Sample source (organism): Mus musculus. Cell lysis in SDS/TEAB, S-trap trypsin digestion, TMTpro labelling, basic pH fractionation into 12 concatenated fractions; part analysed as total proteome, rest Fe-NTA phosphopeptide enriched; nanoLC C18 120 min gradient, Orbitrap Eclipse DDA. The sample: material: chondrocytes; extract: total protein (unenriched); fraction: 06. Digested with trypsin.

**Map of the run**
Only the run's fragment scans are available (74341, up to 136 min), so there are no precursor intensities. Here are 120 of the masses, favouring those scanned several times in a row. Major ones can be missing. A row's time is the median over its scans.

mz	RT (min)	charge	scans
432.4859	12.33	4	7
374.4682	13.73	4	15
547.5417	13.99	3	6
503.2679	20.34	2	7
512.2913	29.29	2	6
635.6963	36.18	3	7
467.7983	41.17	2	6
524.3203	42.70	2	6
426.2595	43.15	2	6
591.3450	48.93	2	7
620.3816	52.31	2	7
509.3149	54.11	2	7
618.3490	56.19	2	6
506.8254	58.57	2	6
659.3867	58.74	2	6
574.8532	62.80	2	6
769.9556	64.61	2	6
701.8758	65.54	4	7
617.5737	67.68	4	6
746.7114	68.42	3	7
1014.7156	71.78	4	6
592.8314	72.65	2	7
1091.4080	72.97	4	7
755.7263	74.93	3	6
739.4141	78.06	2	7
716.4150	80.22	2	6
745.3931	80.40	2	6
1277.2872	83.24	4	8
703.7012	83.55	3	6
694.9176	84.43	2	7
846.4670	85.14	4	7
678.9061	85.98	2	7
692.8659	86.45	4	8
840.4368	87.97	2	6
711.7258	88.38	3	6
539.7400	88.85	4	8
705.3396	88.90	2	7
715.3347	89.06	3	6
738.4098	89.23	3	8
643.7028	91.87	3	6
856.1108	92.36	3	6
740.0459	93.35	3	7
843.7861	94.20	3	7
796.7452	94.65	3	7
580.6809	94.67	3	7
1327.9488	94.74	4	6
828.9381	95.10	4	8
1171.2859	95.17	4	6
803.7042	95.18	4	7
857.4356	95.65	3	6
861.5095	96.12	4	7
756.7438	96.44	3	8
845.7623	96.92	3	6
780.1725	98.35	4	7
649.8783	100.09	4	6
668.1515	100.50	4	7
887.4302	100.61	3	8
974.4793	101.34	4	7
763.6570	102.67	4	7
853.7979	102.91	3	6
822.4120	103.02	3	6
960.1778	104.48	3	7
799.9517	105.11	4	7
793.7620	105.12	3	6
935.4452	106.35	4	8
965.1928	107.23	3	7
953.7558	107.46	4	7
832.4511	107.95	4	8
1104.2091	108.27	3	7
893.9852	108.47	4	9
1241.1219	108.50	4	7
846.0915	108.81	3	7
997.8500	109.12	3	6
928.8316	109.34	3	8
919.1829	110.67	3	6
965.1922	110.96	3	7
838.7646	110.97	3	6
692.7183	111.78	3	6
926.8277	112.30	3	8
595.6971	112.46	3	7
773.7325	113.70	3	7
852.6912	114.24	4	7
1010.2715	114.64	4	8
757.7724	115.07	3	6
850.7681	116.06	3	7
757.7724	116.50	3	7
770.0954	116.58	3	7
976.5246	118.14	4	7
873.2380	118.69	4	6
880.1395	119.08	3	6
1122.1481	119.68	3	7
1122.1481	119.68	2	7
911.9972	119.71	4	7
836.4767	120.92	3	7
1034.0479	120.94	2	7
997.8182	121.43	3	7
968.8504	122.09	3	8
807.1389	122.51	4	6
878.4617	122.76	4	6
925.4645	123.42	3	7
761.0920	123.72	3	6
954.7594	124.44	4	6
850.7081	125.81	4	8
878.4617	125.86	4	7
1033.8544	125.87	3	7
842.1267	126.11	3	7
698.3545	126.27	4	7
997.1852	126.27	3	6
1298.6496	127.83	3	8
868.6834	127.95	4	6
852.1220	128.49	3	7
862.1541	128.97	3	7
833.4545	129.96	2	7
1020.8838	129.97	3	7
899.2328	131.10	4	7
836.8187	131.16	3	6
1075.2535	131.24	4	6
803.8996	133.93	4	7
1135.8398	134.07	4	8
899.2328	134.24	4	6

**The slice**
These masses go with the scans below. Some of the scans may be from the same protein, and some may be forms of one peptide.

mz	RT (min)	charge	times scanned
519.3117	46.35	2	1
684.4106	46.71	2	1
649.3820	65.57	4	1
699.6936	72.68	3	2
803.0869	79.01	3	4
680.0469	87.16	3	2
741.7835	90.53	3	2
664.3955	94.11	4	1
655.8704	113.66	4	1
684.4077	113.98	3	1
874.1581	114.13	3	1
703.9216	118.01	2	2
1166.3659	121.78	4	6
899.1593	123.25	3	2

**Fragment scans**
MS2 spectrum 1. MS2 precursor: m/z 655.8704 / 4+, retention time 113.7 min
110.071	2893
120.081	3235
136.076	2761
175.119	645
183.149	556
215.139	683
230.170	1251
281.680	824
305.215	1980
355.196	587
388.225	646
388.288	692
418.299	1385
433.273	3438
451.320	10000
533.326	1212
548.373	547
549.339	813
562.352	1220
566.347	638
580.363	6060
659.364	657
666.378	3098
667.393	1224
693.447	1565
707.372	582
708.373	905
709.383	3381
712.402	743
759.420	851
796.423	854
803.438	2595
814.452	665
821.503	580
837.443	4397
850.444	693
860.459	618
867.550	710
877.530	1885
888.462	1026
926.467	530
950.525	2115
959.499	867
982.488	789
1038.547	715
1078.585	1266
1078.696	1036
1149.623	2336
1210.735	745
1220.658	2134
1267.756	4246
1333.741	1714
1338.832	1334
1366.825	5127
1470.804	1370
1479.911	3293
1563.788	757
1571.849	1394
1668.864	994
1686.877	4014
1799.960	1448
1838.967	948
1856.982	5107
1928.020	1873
Rank 1: [TMTpro]-QFEQLQAAIHTDLGALEK[TMTpro] 0.99
Labelled peaks:
ion	m/z
H immonium	110.071
F immonium	120.081
y2-H2O++	281.680
cleaved tag	305.215
b1	433.273
y1	451.320
y2-H2O	562.352
y2	580.363
y3	693.447
b3	709.383
y5	821.503
b4	837.443
b5	950.525
b6	1078.585
b7	1149.623
b8	1220.658
b9	1333.741
b10	1470.804
b11	1571.849
b12-H2O	1668.864
b12	1686.877
b13	1799.960
b14-H2O	1838.967
b14	1856.982
b15	1928.020

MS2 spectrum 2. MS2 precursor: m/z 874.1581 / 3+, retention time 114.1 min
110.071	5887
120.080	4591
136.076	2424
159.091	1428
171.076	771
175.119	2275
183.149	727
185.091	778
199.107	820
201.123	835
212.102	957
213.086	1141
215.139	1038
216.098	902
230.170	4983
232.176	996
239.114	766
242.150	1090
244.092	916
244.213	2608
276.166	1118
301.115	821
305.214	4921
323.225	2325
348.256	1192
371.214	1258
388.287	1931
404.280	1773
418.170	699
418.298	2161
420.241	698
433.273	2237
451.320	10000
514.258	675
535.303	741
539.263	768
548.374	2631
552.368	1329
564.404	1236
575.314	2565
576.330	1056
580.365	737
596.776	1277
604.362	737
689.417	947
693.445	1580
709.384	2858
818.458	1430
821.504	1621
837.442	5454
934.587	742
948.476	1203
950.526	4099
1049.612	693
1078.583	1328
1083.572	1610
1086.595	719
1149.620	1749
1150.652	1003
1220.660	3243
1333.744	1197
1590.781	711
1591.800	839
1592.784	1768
Same neutral mass as scan 1, at another charge and at about the same time. Recurring here: that scan's b6, b7, b8, b9, y1, y2, y3 and y5.
Rank 1: [TMTpro]-QFEQLQAAIHTDLGALEK[TMTpro] 0.99
Labelled peaks:
ion	m/z
H immonium	110.071
F immonium	120.080
internal-HT	239.114
internal-QL	242.150
cleaved tag	305.214
b1	433.273
y1	451.320
y2	580.365
y3	693.445
b3	709.384
y5	821.504
b4	837.442
y6	934.587
b5	950.526
y7	1049.612
b6	1078.583
b7	1149.620
y8	1150.652
b8	1220.660
b9	1333.744

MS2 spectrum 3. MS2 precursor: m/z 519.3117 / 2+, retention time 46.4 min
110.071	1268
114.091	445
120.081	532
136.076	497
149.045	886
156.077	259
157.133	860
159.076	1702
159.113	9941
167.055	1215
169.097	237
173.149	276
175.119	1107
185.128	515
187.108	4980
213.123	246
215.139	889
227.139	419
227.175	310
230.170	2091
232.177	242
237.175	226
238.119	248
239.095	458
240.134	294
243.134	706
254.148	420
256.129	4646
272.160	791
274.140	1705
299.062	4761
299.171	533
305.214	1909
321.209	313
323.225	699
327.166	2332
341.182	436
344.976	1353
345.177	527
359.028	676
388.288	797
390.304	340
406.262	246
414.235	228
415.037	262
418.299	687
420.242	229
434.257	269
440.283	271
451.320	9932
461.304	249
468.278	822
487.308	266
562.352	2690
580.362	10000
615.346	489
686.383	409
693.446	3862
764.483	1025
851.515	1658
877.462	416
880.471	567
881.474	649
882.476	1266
Rank 1: SVSALEK[TMTpro] 0.98
Labelled peaks:
ion	m/z
internal-AL-CO	157.133
internal-SA	159.076
a2	159.113
b2-H2O	169.097
internal-AL	185.128
b2	187.108
internal-LE-CO	215.139
internal-LE	243.134
internal-SAL-H2O	254.148
b3-H2O	256.129
internal-SAL	272.160
b3	274.140
cleaved tag	305.214
b4-H2O	327.166
b4	345.177
y1	451.320
y2-H2O	562.352
y2	580.362
y3	693.446
y4	764.483
y5	851.515

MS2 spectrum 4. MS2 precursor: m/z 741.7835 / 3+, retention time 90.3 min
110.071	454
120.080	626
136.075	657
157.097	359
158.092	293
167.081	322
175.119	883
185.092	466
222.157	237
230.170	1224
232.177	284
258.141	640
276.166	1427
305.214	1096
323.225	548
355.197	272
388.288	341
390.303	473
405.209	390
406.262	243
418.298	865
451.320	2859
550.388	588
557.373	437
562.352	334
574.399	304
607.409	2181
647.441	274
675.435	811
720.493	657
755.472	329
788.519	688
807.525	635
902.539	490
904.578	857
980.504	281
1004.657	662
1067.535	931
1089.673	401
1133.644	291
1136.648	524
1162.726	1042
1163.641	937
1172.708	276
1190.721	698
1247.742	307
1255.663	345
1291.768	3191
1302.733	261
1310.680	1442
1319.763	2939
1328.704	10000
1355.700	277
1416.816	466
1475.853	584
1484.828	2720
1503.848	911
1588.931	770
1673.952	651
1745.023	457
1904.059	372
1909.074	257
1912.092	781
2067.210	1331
Rank 1: [TMTpro]-IRPTFIGTEPSLGVK[TMTpro] 0.99
Labelled peaks:
ion	m/z
F immonium	120.080
cleaved tag	305.214
internal-PSLG	355.197
a1	390.303
b1	418.298
y1	451.320
y2	550.388
b2-NH3	557.373
b2	574.399
y3	607.409
y4	720.493
b4-NH3	755.472
y5	807.525
b5-NH3	902.539
y6	904.578
b7	1089.673
a8	1162.726
b8-H2O	1172.708
b8	1190.721
a9	1291.768
b9-NH3	1302.733
b9	1319.763
b10	1416.816
a11	1475.853
b11	1503.848
b13	1673.952

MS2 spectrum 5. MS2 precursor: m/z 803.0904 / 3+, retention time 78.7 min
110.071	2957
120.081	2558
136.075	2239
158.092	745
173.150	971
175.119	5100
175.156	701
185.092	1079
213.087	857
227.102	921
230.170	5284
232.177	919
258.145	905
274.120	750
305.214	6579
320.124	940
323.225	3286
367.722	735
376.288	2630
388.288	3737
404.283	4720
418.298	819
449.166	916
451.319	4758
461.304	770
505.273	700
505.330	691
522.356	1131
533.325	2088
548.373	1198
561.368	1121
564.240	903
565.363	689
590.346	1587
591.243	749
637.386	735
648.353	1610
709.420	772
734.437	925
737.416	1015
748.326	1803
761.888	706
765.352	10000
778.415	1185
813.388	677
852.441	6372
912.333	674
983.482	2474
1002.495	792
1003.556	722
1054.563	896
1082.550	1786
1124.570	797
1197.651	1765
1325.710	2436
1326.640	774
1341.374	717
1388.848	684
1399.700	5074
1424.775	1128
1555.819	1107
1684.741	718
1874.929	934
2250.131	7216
Rank 1: [TMTpro]-VEGFDMVQK[TMTpro]PSNYER 0.99
Labelled peaks:
ion	m/z
F immonium	120.081
Y immonium	136.075
y1-NH3	158.092
y1	175.119
internal-PS	185.092
cleaved tag	305.214
internal-GFD	320.124
a1	376.288
b1	404.283
internal-EGFD	449.166
a2	505.330
b2	533.325
internal-QK[TMTpro]	561.368
y4-NH3	564.240
b3	590.346
internal-PSNYE	591.243
a4	709.420
b4	737.416
y6-NH3	748.326
y6	765.352
y10++	778.415
b5	852.441
b6	983.482
y14++	1002.495
b7	1082.550
y7	1197.651
y8	1325.710
y9	1424.775
y10	1555.819
y13	1874.929

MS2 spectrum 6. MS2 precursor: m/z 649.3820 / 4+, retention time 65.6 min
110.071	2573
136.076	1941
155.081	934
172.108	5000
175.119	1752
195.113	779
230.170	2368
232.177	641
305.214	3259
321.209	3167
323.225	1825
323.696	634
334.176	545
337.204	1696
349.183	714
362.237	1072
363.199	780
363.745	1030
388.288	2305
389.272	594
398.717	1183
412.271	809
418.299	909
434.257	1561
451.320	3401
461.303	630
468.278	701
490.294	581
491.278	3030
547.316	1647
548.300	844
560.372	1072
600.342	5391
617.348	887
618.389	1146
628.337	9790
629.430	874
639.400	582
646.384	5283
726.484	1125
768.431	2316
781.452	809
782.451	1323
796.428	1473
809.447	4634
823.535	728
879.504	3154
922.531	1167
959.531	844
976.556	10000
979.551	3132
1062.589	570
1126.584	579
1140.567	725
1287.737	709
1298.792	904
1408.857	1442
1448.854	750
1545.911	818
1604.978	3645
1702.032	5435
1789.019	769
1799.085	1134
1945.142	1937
Rank 1: [TMTpro]-EGHPAPPPVK[TMTpro]PPPSPVNIR 0.99
Labelled peaks:
ion	m/z
H immonium	110.071
y1	175.119
internal-PP	195.113
cleaved tag	305.214
b4++	363.199
b5++	398.717
b1	434.257
b2	491.278
a3	600.342
b3	628.337
internal-PVK[TMTpro]	629.430
internal-PPVK[TMTpro]	726.484
a5	768.431
y7	782.451
b5	796.428
internal-PPPVK[TMTpro]	823.535
y8	879.504
y9-NH3	959.531
y9	976.556
y10	1408.857
y12	1604.978
y13	1702.032
y14	1799.085

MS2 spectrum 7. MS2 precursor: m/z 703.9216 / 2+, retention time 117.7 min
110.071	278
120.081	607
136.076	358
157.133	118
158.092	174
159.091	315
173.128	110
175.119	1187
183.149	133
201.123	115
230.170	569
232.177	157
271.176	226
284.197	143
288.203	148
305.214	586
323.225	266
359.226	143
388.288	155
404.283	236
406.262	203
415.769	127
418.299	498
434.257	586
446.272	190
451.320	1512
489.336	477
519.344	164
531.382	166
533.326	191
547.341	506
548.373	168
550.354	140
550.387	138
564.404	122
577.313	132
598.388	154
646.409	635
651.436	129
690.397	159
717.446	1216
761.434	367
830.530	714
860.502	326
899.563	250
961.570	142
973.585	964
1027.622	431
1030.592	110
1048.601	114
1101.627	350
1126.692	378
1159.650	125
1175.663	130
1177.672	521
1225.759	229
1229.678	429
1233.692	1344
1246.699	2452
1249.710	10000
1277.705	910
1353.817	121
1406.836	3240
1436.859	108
Rank 1: [TMTpro]-ELVALMSAIR 0.99
Labelled peaks:
ion	m/z
y1-NH3	158.092
y1	175.119
y2-NH3	271.176
internal-LVA	284.197
y2	288.203
cleaved tag	305.214
a1	406.262
b1	434.257
y4	446.272
a2	519.344
b2	547.341
y5	577.313
b3	646.409
y6	690.397
b4	717.446
y7	761.434
b5	830.530
y8	860.502
b6	961.570
y9	973.585
b7-H2O	1030.592
b7	1048.601
b8-H2O	1101.627
p	1406.836

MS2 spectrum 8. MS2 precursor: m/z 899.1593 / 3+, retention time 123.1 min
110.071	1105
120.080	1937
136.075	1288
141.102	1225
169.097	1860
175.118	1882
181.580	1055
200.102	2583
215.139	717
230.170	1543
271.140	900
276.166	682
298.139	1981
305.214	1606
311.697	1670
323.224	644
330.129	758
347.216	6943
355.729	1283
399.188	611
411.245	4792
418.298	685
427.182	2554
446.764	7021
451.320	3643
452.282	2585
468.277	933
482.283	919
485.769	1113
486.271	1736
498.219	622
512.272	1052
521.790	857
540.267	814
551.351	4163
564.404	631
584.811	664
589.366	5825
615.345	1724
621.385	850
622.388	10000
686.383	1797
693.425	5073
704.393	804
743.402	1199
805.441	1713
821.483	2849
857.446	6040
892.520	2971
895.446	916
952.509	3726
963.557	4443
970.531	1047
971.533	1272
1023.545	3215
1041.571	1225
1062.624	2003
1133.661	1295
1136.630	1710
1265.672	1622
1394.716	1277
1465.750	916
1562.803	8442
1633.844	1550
Rank 1: [TMTpro]-FVAAQAAVAPAEELAFTDSLITR 0.99
Labelled peaks:
ion	m/z
F immonium	120.080
internal-AP-CO	141.102
internal-AP	169.097
y1	175.118
internal-AQ	200.102
internal-IT	215.139
internal-AAQ	271.140
y2	276.166
internal-PAE	298.139
cleaved tag	305.214
internal-AEE	330.129
internal-PAEE	427.182
b1	452.282
y9++	512.272
internal-PAEEL	540.267
b2	551.351
y5	589.366
b3	622.388
y6-H2O	686.383
b4	693.425
y6	704.393
y7	805.441
b5	821.483
b6	892.520
y8	952.509
b7	963.557
y9	1023.545
b8	1062.624
b9	1133.661
y10	1136.630
y11	1265.672
y12	1394.716
y13	1465.750
y14	1562.803
y15	1633.844

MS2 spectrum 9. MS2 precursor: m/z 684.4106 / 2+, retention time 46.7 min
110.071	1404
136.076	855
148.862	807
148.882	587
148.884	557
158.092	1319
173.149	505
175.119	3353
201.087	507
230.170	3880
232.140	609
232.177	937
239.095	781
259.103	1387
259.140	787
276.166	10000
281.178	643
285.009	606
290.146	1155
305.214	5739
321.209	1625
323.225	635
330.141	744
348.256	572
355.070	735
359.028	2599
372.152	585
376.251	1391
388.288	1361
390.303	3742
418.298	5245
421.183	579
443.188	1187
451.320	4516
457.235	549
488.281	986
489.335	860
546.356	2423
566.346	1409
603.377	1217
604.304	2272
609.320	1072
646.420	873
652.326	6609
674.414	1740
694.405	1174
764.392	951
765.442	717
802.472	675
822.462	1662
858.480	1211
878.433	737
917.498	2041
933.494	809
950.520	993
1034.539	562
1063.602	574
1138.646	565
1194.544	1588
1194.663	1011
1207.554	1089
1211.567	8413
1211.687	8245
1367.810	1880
Rank 1: [TMTpro]-IQGAQDK[TMTpro] 0.99
Labelled peaks:
ion	m/z
cleaved tag	305.214
internal-GAQD	372.152
a1	390.303
b1	418.298
y1	451.320
b2	546.356
y2	566.346
b3	603.377
a4	646.420
b4	674.414
y3	694.405
y4	765.442
b5	802.472
y5	822.462
b6	917.498
y6-NH3	933.494
y6	950.520
p	1367.810

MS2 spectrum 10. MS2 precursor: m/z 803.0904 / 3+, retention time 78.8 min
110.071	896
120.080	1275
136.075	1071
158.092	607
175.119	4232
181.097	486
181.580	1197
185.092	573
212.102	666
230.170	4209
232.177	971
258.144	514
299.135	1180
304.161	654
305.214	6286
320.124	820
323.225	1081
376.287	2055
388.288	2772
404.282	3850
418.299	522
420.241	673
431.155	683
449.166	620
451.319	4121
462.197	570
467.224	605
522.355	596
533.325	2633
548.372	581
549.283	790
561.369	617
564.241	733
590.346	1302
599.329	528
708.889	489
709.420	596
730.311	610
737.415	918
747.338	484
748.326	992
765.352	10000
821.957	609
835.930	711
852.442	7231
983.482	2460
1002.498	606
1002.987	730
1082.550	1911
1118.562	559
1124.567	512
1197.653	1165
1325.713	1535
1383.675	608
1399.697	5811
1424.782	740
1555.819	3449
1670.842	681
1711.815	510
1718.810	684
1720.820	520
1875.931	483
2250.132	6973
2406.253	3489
The same precursor as scan 5 and at about the same time. Shared peaks include that scan's b7, y1, y6, y7, y8, y9, y10 and y14++.
Rank 1: [TMTpro]-VEGFDMVQK[TMTpro]PSNYER 0.99
Labelled peaks:
ion	m/z
F immonium	120.080
Y immonium	136.075
y1-NH3	158.092
y1	175.119
internal-PS	185.092
internal-PSN	299.135
y2	304.161
cleaved tag	305.214
internal-GFD	320.124
a1	376.287
b1	404.282
internal-EGFD	449.166
internal-PSNY	462.197
y3	467.224
b2	533.325
internal-QK[TMTpro]	561.369
y4-NH3	564.241
b3	590.346
y7++	599.329
a4	709.420
b4	737.415
y6-H2O	747.338
y6-NH3	748.326
y6	765.352
b9++	821.957
y11++	835.930
b5	852.442
b6	983.482
y14++	1002.498
b7	1082.550
y7	1197.653
y8	1325.713
y9	1424.782
y10	1555.819
y11	1670.842

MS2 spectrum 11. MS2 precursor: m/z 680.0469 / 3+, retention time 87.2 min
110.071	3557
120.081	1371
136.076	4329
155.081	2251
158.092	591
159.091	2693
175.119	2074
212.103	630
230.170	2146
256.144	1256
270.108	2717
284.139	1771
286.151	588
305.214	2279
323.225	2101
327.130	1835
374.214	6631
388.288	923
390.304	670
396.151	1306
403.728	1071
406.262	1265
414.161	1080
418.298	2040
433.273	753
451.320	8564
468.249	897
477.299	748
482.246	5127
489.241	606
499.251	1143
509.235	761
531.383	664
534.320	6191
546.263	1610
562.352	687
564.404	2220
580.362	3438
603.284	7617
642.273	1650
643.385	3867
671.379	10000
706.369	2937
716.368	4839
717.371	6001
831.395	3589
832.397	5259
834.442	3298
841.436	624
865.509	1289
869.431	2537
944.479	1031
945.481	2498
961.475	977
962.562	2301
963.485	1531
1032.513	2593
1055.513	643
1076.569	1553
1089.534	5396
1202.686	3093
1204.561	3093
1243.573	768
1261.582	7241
Rank 1: [TMTpro]-TAGHYELPWVEK[TMTpro] 0.99
Labelled peaks:
ion	m/z
H immonium	110.071
Y immonium	136.076
W immonium	159.091
cleaved tag	305.214
b1	406.262
y1	451.320
b2	477.299
b6++	482.246
b3	534.320
y2-H2O	562.352
y2	580.362
a4	643.385
b4	671.379
b5	834.442
y4	865.509
b6-H2O	945.481
y5	962.562
b6	963.485
b7	1076.569

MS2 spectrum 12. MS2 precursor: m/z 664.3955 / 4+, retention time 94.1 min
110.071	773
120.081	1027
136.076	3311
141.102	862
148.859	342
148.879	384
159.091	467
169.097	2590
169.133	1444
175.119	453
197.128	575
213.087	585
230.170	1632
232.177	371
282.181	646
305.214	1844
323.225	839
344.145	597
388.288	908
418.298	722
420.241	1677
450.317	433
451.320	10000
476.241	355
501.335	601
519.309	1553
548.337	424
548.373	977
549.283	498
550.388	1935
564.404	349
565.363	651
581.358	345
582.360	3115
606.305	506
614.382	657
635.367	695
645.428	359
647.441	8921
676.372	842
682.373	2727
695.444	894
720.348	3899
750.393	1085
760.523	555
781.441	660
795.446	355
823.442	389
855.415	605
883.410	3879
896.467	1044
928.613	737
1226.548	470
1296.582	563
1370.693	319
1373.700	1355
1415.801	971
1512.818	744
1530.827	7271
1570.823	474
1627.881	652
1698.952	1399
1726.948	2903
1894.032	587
Rank 1: [TMTpro]-DVYVDSK[TMTpro]DPVPALPVK[TMTpro] 0.99
Labelled peaks:
ion	m/z
Y immonium	136.076
internal-PA-CO	141.102
internal-PA	169.097
internal-PV-CO	169.133
internal-PV	197.128
internal-DP	213.087
internal-PAL	282.181
cleaved tag	305.214
b1	420.241
y1	451.320
b2	519.309
internal-K[TMTpro]D	548.337
y2	550.388
internal-DSK[TMTpro]	635.367
y3	647.441
b3	682.373
internal-DSK[TMTpro]D	750.393
y4	760.523
b4	781.441
b5	896.467
y6	928.613
b7	1415.801
b8-H2O	1512.818
b8	1530.827
b9	1627.881
a10	1698.952
b10	1726.948
Probable second peptide in the scan: [TMTpro]-DEGNYLDDALMK[TMTpro], 3+, precursor 664.68. Ions: b2 549.283, y2 582.360, b3 606.305, y3 695.444, b4 720.348, b5 883.410, b8 1226.548

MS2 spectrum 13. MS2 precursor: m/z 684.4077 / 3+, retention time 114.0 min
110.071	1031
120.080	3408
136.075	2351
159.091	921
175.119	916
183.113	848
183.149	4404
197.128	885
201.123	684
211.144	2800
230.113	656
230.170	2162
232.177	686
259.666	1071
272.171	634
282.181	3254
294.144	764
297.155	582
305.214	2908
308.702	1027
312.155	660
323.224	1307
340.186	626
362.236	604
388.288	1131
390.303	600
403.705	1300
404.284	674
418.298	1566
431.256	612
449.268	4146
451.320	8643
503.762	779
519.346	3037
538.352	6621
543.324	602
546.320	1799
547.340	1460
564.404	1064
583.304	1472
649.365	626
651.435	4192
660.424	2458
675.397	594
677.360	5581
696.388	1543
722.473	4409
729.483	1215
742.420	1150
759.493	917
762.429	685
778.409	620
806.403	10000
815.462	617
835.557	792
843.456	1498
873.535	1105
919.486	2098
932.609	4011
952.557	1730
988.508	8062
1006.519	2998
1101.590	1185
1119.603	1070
Rank 1: [TMTpro]-GSPMEISLPIALSK[TMTpro] 0.99
Labelled peaks:
ion	m/z
internal-IS-H2O	183.113
internal-LP-CO	183.149
internal-IS	201.123
internal-LP	211.144
internal-PIA	282.181
cleaved tag	305.214
b1	362.236
b2-H2O	431.256
b2	449.268
y1	451.320
y2	538.352
b3	546.320
a4	649.365
y3	651.435
b4	677.360
y4	722.473
a5	778.409
b5	806.403
y5	835.557
b6	919.486
y6	932.609
b7-H2O	988.508
b7	1006.519
b8-H2O	1101.590
b8	1119.603

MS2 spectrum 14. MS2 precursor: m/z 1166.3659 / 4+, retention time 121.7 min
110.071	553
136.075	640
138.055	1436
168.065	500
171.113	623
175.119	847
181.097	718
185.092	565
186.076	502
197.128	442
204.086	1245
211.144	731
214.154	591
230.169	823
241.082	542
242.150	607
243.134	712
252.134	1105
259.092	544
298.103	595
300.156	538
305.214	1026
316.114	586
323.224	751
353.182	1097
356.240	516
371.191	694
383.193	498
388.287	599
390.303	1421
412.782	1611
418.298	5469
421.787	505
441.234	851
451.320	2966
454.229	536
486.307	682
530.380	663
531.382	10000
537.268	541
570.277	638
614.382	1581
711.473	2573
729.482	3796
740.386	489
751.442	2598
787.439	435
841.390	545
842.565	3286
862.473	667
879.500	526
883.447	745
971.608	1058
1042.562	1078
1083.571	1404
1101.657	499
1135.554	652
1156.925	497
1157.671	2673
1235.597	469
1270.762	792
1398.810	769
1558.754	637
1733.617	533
Rank 1: not identified

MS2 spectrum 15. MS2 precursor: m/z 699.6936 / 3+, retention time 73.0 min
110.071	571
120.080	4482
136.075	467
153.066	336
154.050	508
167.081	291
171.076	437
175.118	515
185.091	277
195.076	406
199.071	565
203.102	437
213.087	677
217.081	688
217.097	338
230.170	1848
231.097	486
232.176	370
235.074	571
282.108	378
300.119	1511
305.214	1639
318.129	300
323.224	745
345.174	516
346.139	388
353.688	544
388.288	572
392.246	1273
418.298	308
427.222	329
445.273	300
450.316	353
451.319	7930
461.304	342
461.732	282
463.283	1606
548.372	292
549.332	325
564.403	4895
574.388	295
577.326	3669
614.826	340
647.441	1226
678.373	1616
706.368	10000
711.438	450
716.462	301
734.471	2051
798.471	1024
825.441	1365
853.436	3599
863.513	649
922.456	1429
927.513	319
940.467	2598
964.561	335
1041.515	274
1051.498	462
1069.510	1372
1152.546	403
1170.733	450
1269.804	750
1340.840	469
Rank 1: [TMTpro]-SANEFSETESM[Oxidation]LK[TMTpro] 0.99
Labelled peaks:
ion	m/z
F immonium	120.080
internal-SE-H2O	199.071
internal-ET-CO	203.102
internal-ET-H2O	213.087
internal-SE	217.081
internal-ET	231.097
internal-SM[Oxidation]	235.074
internal-SET-H2O	300.119
cleaved tag	305.214
internal-SET	318.129
b1	392.246
b2-H2O	445.273
y1	451.319
b2	463.283
a3	549.332
y2	564.403
b3	577.326
y3-CH4SO	647.441
a4	678.373
b4	706.368
y3	711.438
y4-CH4SO	734.471
y4	798.471
a5	825.441
b5	853.436
y5-CH4SO	863.513
b6-H2O	922.456
y5	927.513
b6	940.467
y6-CH4SO	964.561
a7	1041.515
b7-H2O	1051.498
b7	1069.510
b8-H2O	1152.546

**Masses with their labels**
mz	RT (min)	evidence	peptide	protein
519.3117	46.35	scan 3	SVSALEK[TMTpro]	Envelope protein (A0A0A0U6W1)
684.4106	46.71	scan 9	[TMTpro]-IQGAQDK[TMTpro]	Plin2
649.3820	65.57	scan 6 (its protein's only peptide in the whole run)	[TMTpro]-EGHPAPPPVK[TMTpro]PPPSPVNIR	Wipf2 (rests on one peptide)
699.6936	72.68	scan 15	[TMTpro]-SANEFSETESM[Oxidation]LK[TMTpro]	Lta4h
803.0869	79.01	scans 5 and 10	[TMTpro]-VEGFDMVQK[TMTpro]PSNYER	Plin2
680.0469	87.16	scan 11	[TMTpro]-TAGHYELPWVEK[TMTpro]	Rfc2
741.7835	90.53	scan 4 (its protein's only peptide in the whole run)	[TMTpro]-IRPTFIGTEPSLGVK[TMTpro]	Bcat1 (rests on one peptide)
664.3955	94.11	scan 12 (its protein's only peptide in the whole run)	[TMTpro]-DVYVDSK[TMTpro]DPVPALPVK[TMTpro]	Ndufaf4 (rests on one peptide)
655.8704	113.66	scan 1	[TMTpro]-QFEQLQAAIHTDLGALEK[TMTpro]	Envelope protein (A0A0A0U6W1)
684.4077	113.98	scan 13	[TMTpro]-GSPMEISLPIALSK[TMTpro]	Lta4h
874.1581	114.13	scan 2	[TMTpro]-QFEQLQAAIHTDLGALEK[TMTpro]	Envelope protein (A0A0A0U6W1)
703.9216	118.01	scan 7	[TMTpro]-ELVALMSAIR	Lta4h
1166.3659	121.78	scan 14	not assigned	-
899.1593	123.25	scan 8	[TMTpro]-FVAAQAAVAPAEELAFTDSLITR	Rabggta

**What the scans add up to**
- Scans 1, 2 and 3: 2 peptides of Envelope protein (A0A0A0U6W1). These scans cover residues 478-502 of its 644 residues.
- Scans 5, 9 and 10: 2 peptides of Perilipin-2 (Plin2, P43883). These scans cover residues 203-217 and 272-278 of its 425 residues.
- Scans 7, 13 and 15: 3 peptides of Leukotriene A-4 hydrolase (Lta4h, P24527). These scans cover residues 84-97, 166-175 and 231-243 of its 611 residues.